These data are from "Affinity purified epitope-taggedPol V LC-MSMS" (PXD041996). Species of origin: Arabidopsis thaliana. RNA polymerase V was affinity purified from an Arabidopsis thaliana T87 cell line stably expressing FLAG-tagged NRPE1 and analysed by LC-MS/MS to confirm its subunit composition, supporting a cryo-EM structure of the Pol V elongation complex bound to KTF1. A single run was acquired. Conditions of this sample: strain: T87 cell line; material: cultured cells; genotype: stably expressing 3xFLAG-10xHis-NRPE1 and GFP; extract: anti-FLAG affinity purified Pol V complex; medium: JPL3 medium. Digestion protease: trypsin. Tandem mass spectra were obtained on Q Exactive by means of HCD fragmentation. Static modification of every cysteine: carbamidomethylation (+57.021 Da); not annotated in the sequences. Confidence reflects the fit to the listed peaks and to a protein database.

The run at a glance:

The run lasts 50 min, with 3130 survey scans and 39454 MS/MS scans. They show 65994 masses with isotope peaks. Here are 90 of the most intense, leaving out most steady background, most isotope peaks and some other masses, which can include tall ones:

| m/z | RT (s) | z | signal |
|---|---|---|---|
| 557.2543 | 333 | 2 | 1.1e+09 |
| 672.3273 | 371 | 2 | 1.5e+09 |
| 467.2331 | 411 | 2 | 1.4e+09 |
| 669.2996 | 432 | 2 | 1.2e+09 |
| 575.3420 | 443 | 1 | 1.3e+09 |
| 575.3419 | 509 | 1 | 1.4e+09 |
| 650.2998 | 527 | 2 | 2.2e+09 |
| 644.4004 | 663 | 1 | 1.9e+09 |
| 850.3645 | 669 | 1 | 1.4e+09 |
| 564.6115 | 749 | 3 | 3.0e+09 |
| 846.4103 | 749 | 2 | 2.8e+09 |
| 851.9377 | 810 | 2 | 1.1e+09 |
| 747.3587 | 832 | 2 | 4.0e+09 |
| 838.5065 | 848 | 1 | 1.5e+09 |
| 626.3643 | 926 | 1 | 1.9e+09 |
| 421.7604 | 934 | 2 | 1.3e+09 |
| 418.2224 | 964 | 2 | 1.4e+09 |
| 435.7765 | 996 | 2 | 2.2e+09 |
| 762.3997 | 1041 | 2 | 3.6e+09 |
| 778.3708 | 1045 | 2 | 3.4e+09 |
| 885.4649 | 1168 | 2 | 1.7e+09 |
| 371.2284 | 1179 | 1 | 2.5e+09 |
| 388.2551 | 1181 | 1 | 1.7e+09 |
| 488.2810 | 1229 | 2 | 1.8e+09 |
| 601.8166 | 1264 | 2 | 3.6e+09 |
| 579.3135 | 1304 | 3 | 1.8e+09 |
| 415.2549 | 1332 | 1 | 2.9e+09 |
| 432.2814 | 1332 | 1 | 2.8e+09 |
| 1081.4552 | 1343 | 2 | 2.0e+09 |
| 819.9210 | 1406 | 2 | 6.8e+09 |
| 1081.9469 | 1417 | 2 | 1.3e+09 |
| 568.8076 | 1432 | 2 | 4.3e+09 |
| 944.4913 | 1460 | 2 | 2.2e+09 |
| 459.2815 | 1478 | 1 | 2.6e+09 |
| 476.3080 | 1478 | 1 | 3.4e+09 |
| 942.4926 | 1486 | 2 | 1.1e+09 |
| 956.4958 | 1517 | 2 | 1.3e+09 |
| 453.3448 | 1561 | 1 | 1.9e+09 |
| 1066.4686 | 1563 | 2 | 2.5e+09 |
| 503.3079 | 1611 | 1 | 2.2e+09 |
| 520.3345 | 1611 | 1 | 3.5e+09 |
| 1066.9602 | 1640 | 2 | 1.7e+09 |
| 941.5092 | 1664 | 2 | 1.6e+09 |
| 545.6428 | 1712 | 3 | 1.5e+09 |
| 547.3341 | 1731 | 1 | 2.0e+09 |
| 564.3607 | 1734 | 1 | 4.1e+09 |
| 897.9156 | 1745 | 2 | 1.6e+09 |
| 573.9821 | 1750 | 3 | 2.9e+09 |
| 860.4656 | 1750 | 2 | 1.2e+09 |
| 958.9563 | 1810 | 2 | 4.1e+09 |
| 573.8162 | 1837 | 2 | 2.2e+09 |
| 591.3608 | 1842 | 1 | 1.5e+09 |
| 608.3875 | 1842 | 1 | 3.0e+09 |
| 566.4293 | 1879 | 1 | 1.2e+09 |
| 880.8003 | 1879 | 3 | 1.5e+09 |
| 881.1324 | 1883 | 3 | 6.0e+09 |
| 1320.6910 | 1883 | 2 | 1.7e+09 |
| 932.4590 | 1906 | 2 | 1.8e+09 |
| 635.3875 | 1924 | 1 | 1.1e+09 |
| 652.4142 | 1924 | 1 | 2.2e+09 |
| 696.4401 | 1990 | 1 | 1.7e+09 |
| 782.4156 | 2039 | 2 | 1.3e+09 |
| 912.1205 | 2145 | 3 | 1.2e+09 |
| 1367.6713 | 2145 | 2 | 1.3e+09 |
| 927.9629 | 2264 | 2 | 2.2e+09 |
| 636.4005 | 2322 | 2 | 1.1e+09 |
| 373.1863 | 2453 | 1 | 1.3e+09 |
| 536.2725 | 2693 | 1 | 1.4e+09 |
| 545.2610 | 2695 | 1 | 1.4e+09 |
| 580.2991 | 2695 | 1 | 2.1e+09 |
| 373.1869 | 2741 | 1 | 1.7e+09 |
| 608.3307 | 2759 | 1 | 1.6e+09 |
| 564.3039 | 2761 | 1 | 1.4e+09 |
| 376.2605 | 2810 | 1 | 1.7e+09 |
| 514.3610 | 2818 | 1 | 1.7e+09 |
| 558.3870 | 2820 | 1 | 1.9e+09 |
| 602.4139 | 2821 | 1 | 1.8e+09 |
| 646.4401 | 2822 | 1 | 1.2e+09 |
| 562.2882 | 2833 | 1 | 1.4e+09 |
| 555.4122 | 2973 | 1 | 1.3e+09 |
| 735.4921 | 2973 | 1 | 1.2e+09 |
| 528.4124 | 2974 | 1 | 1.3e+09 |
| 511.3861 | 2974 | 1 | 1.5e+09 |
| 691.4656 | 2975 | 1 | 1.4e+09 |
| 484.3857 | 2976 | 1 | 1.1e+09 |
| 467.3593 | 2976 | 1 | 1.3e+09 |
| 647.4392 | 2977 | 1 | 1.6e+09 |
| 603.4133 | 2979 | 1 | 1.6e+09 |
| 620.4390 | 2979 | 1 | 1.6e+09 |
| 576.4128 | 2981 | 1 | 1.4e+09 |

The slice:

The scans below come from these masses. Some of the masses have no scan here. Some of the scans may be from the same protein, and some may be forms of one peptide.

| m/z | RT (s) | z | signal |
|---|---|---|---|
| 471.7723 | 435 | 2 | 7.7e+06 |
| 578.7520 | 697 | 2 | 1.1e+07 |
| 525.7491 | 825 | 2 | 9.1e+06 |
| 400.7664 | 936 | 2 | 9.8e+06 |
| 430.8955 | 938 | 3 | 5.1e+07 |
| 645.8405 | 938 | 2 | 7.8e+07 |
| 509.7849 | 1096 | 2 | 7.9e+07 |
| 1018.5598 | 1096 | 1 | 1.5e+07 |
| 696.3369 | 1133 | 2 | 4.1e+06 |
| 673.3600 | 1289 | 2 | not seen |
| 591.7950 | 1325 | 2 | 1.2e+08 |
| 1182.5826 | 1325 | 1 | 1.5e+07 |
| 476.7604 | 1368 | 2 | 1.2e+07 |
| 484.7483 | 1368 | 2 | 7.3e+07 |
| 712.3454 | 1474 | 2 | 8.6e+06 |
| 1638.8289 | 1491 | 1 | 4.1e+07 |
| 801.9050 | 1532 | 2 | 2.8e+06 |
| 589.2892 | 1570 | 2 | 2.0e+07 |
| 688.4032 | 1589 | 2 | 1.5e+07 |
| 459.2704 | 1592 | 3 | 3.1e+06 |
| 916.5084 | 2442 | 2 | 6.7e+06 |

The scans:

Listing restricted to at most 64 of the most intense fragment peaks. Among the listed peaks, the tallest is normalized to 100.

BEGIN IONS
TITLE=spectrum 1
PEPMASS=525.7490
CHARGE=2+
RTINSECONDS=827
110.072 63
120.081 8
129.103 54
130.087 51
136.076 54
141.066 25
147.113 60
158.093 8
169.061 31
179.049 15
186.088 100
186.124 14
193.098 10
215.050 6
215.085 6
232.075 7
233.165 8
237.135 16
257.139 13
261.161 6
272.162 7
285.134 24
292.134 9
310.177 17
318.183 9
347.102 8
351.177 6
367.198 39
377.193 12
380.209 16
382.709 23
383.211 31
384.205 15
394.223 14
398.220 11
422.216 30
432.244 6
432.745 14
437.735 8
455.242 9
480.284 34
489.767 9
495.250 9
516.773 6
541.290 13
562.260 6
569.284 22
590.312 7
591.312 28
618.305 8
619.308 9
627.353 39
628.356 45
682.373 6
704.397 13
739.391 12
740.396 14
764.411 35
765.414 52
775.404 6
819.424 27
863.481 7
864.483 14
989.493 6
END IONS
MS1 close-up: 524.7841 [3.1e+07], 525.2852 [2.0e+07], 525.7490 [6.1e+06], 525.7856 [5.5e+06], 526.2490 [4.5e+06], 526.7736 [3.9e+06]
First choice: ACDLSEISR, strong
Protein: UDP-glycosyltransferase 87A2 (UGT87A2, O64733)
Ion assignments: 158.093: y1-17 | 232.075: b2 | 347.102: b3 | 591.312: y5 | 704.397: y6 | 819.424: y7
Apparently also in the isolation window: ANVHFIGYK (2+, m/z 524.78): 147.113: y1 | 186.088: b2 | 310.177: y2 | 367.198: y3 | 422.216: b4 | 480.284: y4 | 569.284: b5 | 627.353: y5 | 682.373: b6 | 739.391: b7 | 764.411: y6 | 863.481: y7

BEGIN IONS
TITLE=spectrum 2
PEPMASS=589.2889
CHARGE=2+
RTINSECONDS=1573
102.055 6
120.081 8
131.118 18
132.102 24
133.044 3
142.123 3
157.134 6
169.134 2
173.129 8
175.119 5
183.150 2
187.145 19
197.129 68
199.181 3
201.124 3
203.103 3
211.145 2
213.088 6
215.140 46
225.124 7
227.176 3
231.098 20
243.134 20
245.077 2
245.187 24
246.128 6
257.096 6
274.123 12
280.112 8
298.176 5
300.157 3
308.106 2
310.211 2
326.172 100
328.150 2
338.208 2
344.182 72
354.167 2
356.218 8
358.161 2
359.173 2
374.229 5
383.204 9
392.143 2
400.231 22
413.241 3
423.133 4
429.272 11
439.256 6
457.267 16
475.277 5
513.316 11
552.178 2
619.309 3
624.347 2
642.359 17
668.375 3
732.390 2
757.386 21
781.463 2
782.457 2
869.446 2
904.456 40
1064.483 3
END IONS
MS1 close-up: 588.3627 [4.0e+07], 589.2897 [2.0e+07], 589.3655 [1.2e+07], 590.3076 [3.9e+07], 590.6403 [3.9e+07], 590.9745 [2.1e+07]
First choice: LCFDELPGAR, very strong
Protein: UDP-glycosyltransferase 87A2 (UGT87A2, O64733)
Ion assignments: 102.055: imm. E | 120.081: imm. F | 133.044: imm. C(cam) | 175.119: y1 | 246.128: a2 | 274.123: b2 | 358.161: DEL internal | 383.204: y4-17 | 392.143: FDE internal | 400.231: y4 | 423.133: CFD internal | 513.316: y5 | 552.178: CFDE internal | 624.347: y6-18 | 642.359: y6 | 757.386: y7 | 904.456: y8 | 1064.483: y9

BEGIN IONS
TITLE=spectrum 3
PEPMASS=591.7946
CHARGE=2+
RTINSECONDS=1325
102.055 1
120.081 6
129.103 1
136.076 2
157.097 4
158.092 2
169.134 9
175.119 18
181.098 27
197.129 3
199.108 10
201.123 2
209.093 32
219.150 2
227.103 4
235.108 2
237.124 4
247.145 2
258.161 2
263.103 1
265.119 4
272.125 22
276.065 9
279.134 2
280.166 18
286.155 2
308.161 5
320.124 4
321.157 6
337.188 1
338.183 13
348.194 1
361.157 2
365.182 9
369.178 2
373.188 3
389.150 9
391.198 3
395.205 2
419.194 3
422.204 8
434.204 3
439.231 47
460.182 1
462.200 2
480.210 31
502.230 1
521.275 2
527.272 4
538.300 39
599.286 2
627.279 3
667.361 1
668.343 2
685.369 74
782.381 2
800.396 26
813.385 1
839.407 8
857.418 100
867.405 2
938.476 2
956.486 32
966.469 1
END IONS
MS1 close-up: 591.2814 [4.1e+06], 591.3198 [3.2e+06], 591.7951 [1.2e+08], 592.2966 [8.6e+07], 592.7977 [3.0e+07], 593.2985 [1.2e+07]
First choice: EPVGDFVTYR, very strong
Protein: DNA-directed RNA polymerase V subunit 5C (NRPE5C, Q9M1H8)
Ion assignments: 102.055: a1 | 120.081: imm. F | 129.103: VG-28 internal | 136.076: imm. Y | 157.097: VG internal | 158.092: y1-17 | 169.134: PV-28 internal | 175.119: y1 | 197.129: PV internal | 199.108: a2 | 201.123: VT internal | 209.093: b2-18 | 219.150: FV-28 internal | 227.103: b2 | 235.108: DF-28 internal | 237.124: TY-28 internal | 247.145: FV internal | 263.103: DF internal | 265.119: TY internal | 272.125: VGD internal | 308.161: b3-18 | 320.124: GDF internal | 321.157: y2-17 | 338.183: y2 | 348.194: FVT internal | 365.182: b4-18 | 369.178: PVGD internal | 419.194: VGDF internal | 422.204: y3-17 | 439.231: y3 | 480.210: b5-18 | 521.275: y4-17 | 527.272: y9(2+) | 538.300: y4 | 627.279: b6-18 | 667.361: y5-18 | 668.343: y5-17 | 685.369: y5 | 782.381: y6-18 | 800.396: y6 | 839.407: y7-18 | 857.418: y7 | 938.476: y8-18 | 956.486: y8

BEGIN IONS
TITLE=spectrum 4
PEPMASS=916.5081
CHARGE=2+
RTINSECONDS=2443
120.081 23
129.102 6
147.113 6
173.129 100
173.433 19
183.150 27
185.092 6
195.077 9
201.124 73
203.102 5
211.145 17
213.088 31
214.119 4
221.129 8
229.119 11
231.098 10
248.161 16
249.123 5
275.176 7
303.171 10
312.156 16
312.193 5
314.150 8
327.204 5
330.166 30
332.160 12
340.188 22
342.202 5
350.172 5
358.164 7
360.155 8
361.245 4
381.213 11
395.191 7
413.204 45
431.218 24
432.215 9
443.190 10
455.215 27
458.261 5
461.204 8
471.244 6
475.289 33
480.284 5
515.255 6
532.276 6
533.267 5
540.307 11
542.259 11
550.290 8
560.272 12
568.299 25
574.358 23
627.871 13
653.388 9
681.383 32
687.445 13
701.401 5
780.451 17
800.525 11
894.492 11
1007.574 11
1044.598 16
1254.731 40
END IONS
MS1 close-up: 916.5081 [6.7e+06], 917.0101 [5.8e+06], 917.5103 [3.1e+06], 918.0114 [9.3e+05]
First choice: TVETFPIEDLLVNITK, very strong
Protein: DNA-directed RNA polymerase V subunit 5C (NRPE5C, Q9M1H8)
Ion assignments: 120.081: imm. F | 129.102: y1-18 | 147.113: y1 | 173.129: a2 | 183.150: PI-28 internal | 201.124: b2 | 203.102: ET-28 internal | 211.145: PI internal | 213.088: ET-18 internal | 214.119: VN internal | 221.129: TF-28 internal | 229.119: VE internal | 231.098: ET internal | 248.161: y2 | 249.123: TF internal | 312.156: b3-18 | 327.204: LVN internal | 330.166: b3 | 340.188: PIE internal | 342.202: DLL internal | 358.164: IED internal | 361.245: y3 | 413.204: b4-18 | 431.218: b4 | 455.215: PIED internal | 458.261: y4-17 | 471.244: IEDL internal | 475.289: y4 | 560.272: b5-18 | 568.299: PIEDL internal | 574.358: y5 | 627.871: y11(2+) | 681.383: PIEDLL internal | 687.445: y6 | 701.401: y12(2+) | 800.525: y7 | 1044.598: y9 | 1254.731: y11

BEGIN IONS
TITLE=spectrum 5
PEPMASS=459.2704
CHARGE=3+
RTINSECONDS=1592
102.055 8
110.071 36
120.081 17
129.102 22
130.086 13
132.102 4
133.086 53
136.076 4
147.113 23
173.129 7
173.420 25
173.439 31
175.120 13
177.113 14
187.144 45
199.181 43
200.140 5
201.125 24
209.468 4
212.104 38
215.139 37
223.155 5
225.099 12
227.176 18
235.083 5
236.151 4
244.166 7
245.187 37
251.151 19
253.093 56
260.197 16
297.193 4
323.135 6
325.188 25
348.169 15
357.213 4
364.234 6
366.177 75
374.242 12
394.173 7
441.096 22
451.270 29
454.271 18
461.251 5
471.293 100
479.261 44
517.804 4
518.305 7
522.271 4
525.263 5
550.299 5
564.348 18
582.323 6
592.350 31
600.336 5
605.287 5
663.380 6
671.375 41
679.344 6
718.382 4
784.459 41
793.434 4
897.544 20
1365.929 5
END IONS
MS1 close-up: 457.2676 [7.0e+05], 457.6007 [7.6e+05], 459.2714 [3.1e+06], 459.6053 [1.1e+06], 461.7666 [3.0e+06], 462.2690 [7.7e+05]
First choice: LLDHLIAEPNLK, very strong
Protein: Pyruvate decarboxylase 2 (PDC2, Q9FFT4)
Ion assignments: 102.055: imm. E | 110.071: imm. H | 129.102: y1-18 | 130.086: y1-17 | 147.113: y1 | 199.181: a2 | 227.176: b2 | 236.151: y4(2+) | 260.197: y2 | 325.188: PNL internal | 357.213: y3-17 | 364.234: HLI internal | 366.177: LDH internal | 374.242: y3 | 451.270: a4 | 454.271: y4-17 | 461.251: b4-18 | 471.293: y4 | 479.261: b4 | 517.804: y9(2+) | 550.299: b10-17(2+) | 564.348: a5 | 582.323: y5-18 | 592.350: b5 | 600.336: y5 | 671.375: y6 | 784.459: y7 | 897.544: y8

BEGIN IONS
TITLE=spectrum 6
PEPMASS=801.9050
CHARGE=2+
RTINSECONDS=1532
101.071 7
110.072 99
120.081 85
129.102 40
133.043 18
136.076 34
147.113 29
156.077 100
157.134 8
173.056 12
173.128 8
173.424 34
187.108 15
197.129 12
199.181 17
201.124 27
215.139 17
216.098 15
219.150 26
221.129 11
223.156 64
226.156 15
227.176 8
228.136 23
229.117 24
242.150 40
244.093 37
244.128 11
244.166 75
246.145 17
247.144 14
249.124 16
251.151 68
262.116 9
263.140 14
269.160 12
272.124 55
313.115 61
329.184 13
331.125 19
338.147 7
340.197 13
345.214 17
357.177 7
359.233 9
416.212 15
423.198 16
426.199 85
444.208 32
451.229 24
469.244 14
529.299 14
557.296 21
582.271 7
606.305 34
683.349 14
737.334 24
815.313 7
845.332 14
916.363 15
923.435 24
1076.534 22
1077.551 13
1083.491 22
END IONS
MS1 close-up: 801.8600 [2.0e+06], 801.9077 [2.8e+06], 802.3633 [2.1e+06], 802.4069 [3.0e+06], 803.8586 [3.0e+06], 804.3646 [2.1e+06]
First choice: HLGDFLSTNCITPK, strong
Protein: Peroxisomal acyl-coenzyme A oxidase 1 (ACX1, O65202)
Ion assignments: 110.072: imm. H | 120.081: imm. F | 129.102: y1-18 | 133.043: imm. C(cam) | 147.113: y1 | 223.156: a2 | 226.156: y2-18 | 244.166: y2 | 251.151: b2 | 345.214: y3 | 416.212: LSTN internal | 423.198: b4 | 683.349: b6

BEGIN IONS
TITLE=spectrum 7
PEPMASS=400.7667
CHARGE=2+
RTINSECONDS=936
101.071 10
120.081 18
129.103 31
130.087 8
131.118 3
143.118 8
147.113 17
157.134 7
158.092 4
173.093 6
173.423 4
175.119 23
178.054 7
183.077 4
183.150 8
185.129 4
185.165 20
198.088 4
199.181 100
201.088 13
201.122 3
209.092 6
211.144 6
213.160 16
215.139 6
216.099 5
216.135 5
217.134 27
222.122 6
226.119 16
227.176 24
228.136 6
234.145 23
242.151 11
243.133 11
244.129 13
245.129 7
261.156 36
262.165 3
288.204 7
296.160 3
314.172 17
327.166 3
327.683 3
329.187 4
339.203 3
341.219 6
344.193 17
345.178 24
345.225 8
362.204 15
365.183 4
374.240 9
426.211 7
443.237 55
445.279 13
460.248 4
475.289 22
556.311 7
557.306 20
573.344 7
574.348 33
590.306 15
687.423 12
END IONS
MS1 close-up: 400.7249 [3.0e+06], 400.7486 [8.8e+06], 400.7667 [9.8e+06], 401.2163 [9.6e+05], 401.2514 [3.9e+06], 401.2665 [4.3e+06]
First choice: ILVLQSK, very strong
Protein: DNA-directed RNA polymerase V subunit 5C (NRPE5C, Q9M1H8)
Ion assignments: 101.071: imm. Q | 129.103: y1-18 | 130.087: y1-17 | 147.113: y1 | 199.181: a2 | 216.135: y2-18 | 227.176: b2 | 234.145: y2 | 341.219: VLQ internal | 344.193: y3-18 | 345.178: y3-17 | 362.204: y3 | 475.289: y4

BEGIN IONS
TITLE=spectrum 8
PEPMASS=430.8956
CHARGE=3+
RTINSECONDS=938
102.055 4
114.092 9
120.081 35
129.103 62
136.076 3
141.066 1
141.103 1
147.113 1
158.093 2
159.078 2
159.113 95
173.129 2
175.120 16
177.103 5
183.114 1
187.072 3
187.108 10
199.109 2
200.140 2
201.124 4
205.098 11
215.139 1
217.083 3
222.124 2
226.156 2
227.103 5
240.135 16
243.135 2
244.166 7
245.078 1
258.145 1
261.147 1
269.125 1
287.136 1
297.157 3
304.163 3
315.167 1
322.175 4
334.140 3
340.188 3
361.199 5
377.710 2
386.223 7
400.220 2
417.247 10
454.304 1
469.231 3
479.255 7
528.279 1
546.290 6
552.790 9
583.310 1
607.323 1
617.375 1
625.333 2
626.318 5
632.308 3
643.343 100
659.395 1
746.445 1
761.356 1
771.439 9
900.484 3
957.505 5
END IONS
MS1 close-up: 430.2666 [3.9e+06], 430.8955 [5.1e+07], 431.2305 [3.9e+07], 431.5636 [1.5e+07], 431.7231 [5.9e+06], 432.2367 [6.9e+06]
First choice: SVFGEKPELER, very strong
Protein: DNA-directed RNA polymerase V subunit 5C (NRPE5C, Q9M1H8)
Ion assignments: 102.055: imm. E | 120.081: imm. F | 158.093: y1-17 | 159.078: GE-28 internal | 159.113: a2 | 175.120: y1 | 177.103: FG-28 internal | 187.072: GE internal | 187.108: b2 | 199.109: PE-28 internal | 205.098: FG internal | 215.139: EL-28 internal | 226.156: KP internal | 227.103: PE internal | 240.135: EK-18 internal | 243.135: EL internal | 258.145: EK internal | 287.136: y2-17 | 297.157: GEK-18 internal | 304.163: y2 | 315.167: GEK internal | 322.175: y5(2+) | 334.140: FGE internal | 340.188: PEL internal | 377.710: y6-17(2+) | 386.223: y6(2+) | 400.220: y3-17 | 417.247: y3 | 469.231: PELE internal | 479.255: y8(2+) | 528.279: y4-18 | 546.290: y4 | 552.790: y9(2+) | 625.333: y5-18 | 626.318: y5-17 | 643.343: y5 | 771.439: y6 | 900.484: y7 | 957.505: y8

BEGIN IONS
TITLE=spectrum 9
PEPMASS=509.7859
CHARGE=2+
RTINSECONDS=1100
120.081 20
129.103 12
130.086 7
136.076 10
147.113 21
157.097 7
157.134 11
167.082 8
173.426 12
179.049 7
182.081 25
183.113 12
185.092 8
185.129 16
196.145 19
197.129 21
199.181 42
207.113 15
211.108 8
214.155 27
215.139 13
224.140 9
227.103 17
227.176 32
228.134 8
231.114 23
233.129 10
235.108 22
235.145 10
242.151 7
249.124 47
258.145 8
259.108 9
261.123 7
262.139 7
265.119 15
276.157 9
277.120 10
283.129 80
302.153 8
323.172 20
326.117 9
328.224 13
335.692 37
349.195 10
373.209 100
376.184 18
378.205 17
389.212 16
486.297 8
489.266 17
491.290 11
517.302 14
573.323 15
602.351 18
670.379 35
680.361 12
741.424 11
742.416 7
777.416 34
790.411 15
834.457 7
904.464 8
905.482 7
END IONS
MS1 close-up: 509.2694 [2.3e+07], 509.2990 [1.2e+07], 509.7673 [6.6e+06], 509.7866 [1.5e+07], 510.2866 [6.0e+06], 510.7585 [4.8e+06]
First choice: QLPYLQEK, very strong
Protein: DNA-directed RNA polymerase V subunit 5C (NRPE5C, Q9M1H8)
Ion assignments: 129.103: y1-18 | 130.086: y1-17 | 136.076: imm. Y | 147.113: y1 | 214.155: a2 | 224.140: b2-18 | 242.151: b2 | 258.145: y2-18 | 276.157: y2 | 389.212: y6(2+) | 517.302: y4 | 680.361: y5 | 777.416: y6
Apparently also in the isolation window: EFAPSIPEK (2+, m/z 509.27): 277.120: b2 | 373.209: y3 | 486.297: y4 | 573.323: y5 | 670.379: y6

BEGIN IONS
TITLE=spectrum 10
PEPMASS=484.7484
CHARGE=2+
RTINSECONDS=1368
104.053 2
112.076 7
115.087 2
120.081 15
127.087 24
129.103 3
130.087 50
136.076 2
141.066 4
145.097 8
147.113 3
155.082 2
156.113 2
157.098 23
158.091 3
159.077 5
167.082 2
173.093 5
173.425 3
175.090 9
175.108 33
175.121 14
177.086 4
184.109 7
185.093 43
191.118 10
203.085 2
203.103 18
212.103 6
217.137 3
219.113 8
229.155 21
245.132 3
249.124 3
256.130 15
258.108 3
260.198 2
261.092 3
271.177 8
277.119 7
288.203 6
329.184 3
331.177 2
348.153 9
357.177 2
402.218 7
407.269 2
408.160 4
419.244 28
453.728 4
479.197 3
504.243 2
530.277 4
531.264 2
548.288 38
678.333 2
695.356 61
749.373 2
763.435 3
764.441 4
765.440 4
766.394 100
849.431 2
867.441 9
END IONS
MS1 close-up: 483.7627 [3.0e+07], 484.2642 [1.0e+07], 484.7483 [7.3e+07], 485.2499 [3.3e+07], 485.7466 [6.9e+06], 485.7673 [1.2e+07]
First choice: TTAFEMLR, very strong
Protein: DNA-directed RNA polymerase V subunit 5C (NRPE5C, Q9M1H8)
Ion assignments: 104.053: imm. M | 120.081: imm. F | 145.097: TA-28 internal | 155.082: TA-18 internal | 158.091: y1-17 | 173.093: TA internal | 175.108: a2 | 175.121: y1 | 185.093: b2-18 | 191.118: AF-28 internal | 203.103: b2 | 217.137: ML-28 internal | 219.113: AF internal | 245.132: ML internal | 249.124: FE-28 internal | 256.130: b3-18 | 261.092: EM internal | 271.177: y2-17 | 277.119: FE internal | 288.203: y2 | 402.218: y3-17 | 408.160: FEM internal | 419.244: y3 | 479.197: AFEM internal | 530.277: y4-18 | 531.264: y4-17 | 548.288: y4 | 678.333: y5-17 | 695.356: y5 | 749.373: y6-17 | 766.394: y6 | 849.431: y7-18 | 867.441: y7

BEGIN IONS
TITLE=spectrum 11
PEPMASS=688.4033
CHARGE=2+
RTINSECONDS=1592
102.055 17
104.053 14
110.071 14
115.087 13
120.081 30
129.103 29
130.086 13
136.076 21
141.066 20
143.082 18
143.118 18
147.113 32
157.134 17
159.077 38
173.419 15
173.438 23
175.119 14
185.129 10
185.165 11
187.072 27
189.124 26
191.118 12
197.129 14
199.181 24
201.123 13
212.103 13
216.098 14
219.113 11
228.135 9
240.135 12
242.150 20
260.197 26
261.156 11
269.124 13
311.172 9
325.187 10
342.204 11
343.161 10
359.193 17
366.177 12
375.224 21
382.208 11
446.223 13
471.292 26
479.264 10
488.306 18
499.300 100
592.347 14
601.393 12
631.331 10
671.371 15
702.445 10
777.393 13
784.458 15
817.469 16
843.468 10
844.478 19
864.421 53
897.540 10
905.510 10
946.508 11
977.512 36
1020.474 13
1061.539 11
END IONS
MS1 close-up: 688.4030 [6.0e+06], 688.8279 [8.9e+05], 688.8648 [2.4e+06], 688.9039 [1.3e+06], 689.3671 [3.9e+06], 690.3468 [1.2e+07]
The same neutral mass as scan 5, in a different charge state and at about the same time. Shared peaks include that scan's b4, b5, y1, y2, y4, y6, y7 and y8.
First choice: LLDHLIAEPNLK, very strong
Protein: Pyruvate decarboxylase 2 (PDC2, Q9FFT4)
Ion assignments: 102.055: imm. E | 110.071: imm. H | 129.103: y1-18 | 130.086: y1-17 | 147.113: y1 | 199.181: a2 | 260.197: y2 | 342.204: b3 | 471.292: y4 | 479.264: b4 | 592.347: b5 | 671.371: y6 | 784.458: y7 | 897.540: y8 | 905.510: b8

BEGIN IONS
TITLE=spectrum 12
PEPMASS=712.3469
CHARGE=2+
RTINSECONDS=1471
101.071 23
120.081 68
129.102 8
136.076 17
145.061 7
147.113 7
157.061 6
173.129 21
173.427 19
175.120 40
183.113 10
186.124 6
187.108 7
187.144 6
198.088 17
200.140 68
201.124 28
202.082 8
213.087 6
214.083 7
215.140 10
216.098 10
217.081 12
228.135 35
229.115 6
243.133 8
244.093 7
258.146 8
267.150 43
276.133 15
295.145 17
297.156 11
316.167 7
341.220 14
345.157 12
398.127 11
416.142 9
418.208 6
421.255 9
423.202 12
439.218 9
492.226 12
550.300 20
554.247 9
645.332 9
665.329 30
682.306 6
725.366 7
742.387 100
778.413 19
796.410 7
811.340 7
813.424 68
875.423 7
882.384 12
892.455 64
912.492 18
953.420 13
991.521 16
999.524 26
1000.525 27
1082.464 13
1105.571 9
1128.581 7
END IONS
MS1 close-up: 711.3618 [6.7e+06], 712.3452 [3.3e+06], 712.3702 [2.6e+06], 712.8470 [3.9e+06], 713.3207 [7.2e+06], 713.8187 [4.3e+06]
First choice: SGSSNVNIDEFVR, very strong
Protein: UDP-glycosyltransferase 87A2 (UGT87A2, O64733)
Ion assignments: 120.081: imm. F | 145.061: b2 | 175.120: y1 | 214.083: b3-18 | 416.142: b5-17 | 421.255: y3 | 550.300: y4 | 665.329: y5 | 778.413: y6 | 875.423: y7-17 | 892.455: y7 | 991.521: y8 | 1105.571: y9

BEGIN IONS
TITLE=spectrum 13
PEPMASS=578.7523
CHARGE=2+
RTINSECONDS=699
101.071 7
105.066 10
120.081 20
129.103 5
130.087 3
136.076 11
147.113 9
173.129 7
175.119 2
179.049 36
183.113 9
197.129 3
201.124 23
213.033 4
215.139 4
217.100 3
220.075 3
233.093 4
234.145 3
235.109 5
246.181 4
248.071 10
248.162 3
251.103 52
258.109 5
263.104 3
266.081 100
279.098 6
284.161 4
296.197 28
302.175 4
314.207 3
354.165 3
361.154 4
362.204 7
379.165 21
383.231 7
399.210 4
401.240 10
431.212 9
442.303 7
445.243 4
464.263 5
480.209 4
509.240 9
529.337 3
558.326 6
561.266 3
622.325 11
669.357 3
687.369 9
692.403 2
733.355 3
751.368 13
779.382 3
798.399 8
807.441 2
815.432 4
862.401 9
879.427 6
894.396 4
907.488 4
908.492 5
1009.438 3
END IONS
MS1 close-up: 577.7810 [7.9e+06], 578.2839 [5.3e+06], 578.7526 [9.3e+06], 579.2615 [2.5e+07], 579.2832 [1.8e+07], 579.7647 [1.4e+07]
First choice: FDDGTNCISK, moderate
Protein: DNA-directed RNA polymerase V subunit 5C (NRPE5C, Q9M1H8), if the peptide is right
Ion assignments: 120.081: imm. F | 129.103: y1-18 | 130.087: y1-17 | 147.113: y1 | 234.145: y2 | 235.109: a2 | 263.104: b2 | 779.382: y7 | 894.396: y8 | 1009.438: y9

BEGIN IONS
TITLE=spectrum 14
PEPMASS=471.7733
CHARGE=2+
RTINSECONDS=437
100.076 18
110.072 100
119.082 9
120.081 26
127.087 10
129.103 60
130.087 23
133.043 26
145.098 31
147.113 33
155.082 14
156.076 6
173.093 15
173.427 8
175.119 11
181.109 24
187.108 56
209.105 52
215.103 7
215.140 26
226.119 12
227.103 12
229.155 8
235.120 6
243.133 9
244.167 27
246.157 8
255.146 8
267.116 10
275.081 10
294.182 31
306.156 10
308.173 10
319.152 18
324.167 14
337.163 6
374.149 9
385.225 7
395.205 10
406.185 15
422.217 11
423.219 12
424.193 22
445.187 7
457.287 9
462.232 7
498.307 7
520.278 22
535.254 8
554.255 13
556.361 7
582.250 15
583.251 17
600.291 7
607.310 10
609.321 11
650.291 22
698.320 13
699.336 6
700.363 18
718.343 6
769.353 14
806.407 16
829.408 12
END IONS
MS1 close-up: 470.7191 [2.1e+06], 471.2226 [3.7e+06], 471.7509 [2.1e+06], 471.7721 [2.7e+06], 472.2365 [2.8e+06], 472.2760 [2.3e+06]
First choice: VDATVGKPR, strong
Protein: Elongation factor G-1, mitochondrial (MEFG1, Q9C641) (or a close relative)
Ion assignments: 175.119: y1 | 187.108: a2 | 215.103: b2 | 255.146: y2-17 | 457.287: y4 | 556.361: y5

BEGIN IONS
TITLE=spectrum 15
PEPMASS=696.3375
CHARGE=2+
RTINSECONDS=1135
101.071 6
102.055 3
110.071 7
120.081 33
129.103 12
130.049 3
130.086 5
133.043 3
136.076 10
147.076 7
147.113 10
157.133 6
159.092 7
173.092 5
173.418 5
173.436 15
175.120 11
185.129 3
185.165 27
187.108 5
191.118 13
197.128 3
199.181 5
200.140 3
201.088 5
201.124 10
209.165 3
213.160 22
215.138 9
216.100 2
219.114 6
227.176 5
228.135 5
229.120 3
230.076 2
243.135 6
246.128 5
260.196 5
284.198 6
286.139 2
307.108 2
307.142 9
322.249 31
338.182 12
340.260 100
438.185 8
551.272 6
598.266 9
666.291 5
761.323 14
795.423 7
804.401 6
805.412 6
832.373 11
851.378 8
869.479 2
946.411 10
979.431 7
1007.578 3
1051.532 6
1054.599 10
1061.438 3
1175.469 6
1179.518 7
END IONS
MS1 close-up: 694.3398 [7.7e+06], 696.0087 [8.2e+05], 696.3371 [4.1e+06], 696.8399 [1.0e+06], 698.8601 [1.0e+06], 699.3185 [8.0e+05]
First choice: VLAEGAGQDLMCK, very strong
Protein: ATP-dependent 6-phosphofructokinase 7 (PFK7, Q9C5J7)
Ion assignments: 101.071: imm. Q | 102.055: imm. E | 129.103: y1-18 | 130.086: y1-17 | 133.043: imm. C(cam) | 147.113: y1 | 185.165: a2 | 213.160: b2 | 284.198: b3 | 307.142: y2 | 438.185: y3 | 551.272: y4 | 666.291: y5 | 851.378: y7 | 979.431: y9 | 1179.518: y11

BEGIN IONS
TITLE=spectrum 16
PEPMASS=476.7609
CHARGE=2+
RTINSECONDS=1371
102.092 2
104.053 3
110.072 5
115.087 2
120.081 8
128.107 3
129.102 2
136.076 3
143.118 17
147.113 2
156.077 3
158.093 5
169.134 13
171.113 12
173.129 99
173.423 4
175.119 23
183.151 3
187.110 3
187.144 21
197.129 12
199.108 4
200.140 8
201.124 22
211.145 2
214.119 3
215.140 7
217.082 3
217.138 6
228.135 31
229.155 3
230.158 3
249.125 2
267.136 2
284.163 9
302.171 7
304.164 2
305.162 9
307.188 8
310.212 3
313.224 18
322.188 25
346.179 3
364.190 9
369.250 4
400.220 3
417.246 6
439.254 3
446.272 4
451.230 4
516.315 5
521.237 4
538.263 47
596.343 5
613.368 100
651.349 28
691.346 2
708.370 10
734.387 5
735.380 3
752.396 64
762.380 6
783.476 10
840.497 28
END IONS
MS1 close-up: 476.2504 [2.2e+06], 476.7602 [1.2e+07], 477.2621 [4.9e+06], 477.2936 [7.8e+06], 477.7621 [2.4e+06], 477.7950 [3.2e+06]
First choice: SLTLSEFR, very strong
Protein: DNA-directed RNA polymerase V subunit 5C (NRPE5C, Q9M1H8)
Ion assignments: 120.081: imm. F | 158.093: y1-17 | 173.129: a2 | 175.119: y1 | 187.144: LT-28 internal | 197.129: LT-18 internal | 201.124: b2 | 215.140: LT internal | 217.082: SE internal | 284.163: b3-18 | 302.171: b3 | 305.162: y2-17 | 322.188: y2 | 451.230: y3 | 521.237: y4-17 | 538.263: y4 | 651.349: y5 | 734.387: y6-18 | 752.396: y6

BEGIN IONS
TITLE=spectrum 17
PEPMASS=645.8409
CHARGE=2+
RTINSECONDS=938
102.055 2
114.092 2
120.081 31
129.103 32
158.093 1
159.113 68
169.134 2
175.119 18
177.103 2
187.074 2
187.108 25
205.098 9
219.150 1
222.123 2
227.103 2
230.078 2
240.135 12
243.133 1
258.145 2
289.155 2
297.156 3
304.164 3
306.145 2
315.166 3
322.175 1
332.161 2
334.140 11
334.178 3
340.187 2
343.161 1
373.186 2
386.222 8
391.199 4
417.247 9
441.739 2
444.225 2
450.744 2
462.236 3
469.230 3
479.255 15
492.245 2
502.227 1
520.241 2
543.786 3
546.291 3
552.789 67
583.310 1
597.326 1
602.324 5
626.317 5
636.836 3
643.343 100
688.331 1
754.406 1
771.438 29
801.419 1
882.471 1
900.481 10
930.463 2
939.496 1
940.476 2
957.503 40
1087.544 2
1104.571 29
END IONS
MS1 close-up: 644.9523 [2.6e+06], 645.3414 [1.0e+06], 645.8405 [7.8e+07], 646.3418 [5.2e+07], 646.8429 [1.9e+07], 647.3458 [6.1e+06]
The same neutral mass as scan 8, in a different charge state and at about the same time. Shared peaks include scan 8's y5, y5(2+), y6, y6(2+), y7, y8, y8(2+) and y9(2+).
First choice: SVFGEKPELER, very strong
Protein: DNA-directed RNA polymerase V subunit 5C (NRPE5C, Q9M1H8)
Ion assignments: 102.055: imm. E | 120.081: imm. F | 158.093: y1-17 | 159.113: a2 | 175.119: y1 | 177.103: FG-28 internal | 187.108: b2 | 205.098: FG internal | 227.103: PE internal | 240.135: EK-18 internal | 243.133: EL internal | 258.145: EK internal | 297.156: GEK-18 internal | 304.164: y2 | 315.166: GEK internal | 322.175: y5(2+) | 334.140: FGE internal | 334.178: b3 | 340.187: PEL internal | 373.186: b4-18 | 386.222: y6(2+) | 391.199: b4 | 417.247: y3 | 441.739: y7-18(2+) | 450.744: y7(2+) | 462.236: FGEK internal | 469.230: PELE internal | 479.255: y8(2+) | 492.245: a5 | 502.227: b5-18 | 520.241: b5 | 543.786: y9-18(2+) | 546.291: y4 | 552.789: y9(2+) | 602.324: y10(2+) | 626.317: y5-17 | 636.836: prec-18(2+) | 643.343: y5 | 754.406: y6-17 | 771.438: y6 | 882.471: y7-18 | 900.481: y7 | 939.496: y8-18 | 940.476: y8-17 | 957.503: y8 | 1087.544: y9-17 | 1104.571: y9

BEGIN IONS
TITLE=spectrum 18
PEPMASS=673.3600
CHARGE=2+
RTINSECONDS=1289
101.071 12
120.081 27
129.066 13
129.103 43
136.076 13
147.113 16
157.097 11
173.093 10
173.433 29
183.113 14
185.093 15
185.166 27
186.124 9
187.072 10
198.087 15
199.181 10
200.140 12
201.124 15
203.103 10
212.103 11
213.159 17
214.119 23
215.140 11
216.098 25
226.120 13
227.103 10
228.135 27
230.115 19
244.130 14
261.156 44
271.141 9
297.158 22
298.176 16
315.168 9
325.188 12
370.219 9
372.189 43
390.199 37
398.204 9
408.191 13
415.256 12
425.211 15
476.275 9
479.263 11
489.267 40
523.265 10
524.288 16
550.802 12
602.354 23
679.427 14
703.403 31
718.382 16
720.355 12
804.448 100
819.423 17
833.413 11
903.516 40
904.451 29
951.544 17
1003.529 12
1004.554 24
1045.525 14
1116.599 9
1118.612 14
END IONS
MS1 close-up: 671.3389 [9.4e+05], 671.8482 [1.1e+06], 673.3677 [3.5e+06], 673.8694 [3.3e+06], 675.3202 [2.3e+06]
First choice: QTIVADASNALSR, strong
Protein: Peroxisomal acyl-coenzyme A oxidase 1 (ACX1, O65202)
Ion assignments: 101.071: a1 | 212.103: b2-18 | 230.115: b2 | 315.168: y6-18(2+) | 325.188: b3-18 | 718.382: y7 | 833.413: y8 | 904.451: y9 | 1003.529: y10 | 1116.599: y11

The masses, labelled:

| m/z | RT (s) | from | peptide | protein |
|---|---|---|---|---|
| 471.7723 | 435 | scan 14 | VDATVGKPR | MEFG1 (or a close relative) |
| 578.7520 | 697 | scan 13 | FDDGTNCISK (uncertain) | NRPE5C, if the peptide is right |
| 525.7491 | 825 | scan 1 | ACDLSEISR | UGT87A2 |
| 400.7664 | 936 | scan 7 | ILVLQSK | NRPE5C |
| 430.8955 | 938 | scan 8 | SVFGEKPELER | NRPE5C |
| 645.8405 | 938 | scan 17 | SVFGEKPELER | NRPE5C |
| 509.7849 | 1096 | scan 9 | QLPYLQEK | NRPE5C |
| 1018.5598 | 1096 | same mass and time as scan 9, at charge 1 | QLPYLQEK | NRPE5C |
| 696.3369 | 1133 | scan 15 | VLAEGAGQDLMCK | PFK7 |
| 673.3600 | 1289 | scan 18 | QTIVADASNALSR | ACX1 |
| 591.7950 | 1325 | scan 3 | EPVGDFVTYR | NRPE5C |
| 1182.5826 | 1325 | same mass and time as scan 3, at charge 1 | EPVGDFVTYR | NRPE5C |
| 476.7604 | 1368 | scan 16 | SLTLSEFR | NRPE5C |
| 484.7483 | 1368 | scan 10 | TTAFEMLR | NRPE5C |
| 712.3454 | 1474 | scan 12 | SGSSNVNIDEFVR | UGT87A2 |
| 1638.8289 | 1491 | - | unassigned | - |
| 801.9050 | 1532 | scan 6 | HLGDFLSTNCITPK | ACX1 |
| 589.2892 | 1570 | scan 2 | LCFDELPGAR | UGT87A2 |
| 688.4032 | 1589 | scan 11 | LLDHLIAEPNLK | PDC2 |
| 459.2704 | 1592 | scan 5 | LLDHLIAEPNLK | PDC2 |
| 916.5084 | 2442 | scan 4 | TVETFPIEDLLVNITK | NRPE5C |

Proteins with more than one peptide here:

- Scans 1, 2 and 12: 3 peptides of UDP-glycosyltransferase 87A2 (UGT87A2, O64733). These scans cover residues 201-210, 423-431 and 437-449 of its 455 residues.
- Scans 3, 4, 7, 8, 9, 10, 16 and 17: 7 peptides of DNA-directed RNA polymerase V subunit 5C (NRPE5C, Q9M1H8). These scans cover residues 44-51, 63-81, 128-134, 149-164, 192-199 and 221-230 of its 233 residues. Scan 13 may belong here too.
- Scans 6 and 18: 2 peptides of Peroxisomal acyl-coenzyme A oxidase 1 (ACX1, O65202). These scans cover residues 286-298 and 567-580 of its 664 residues.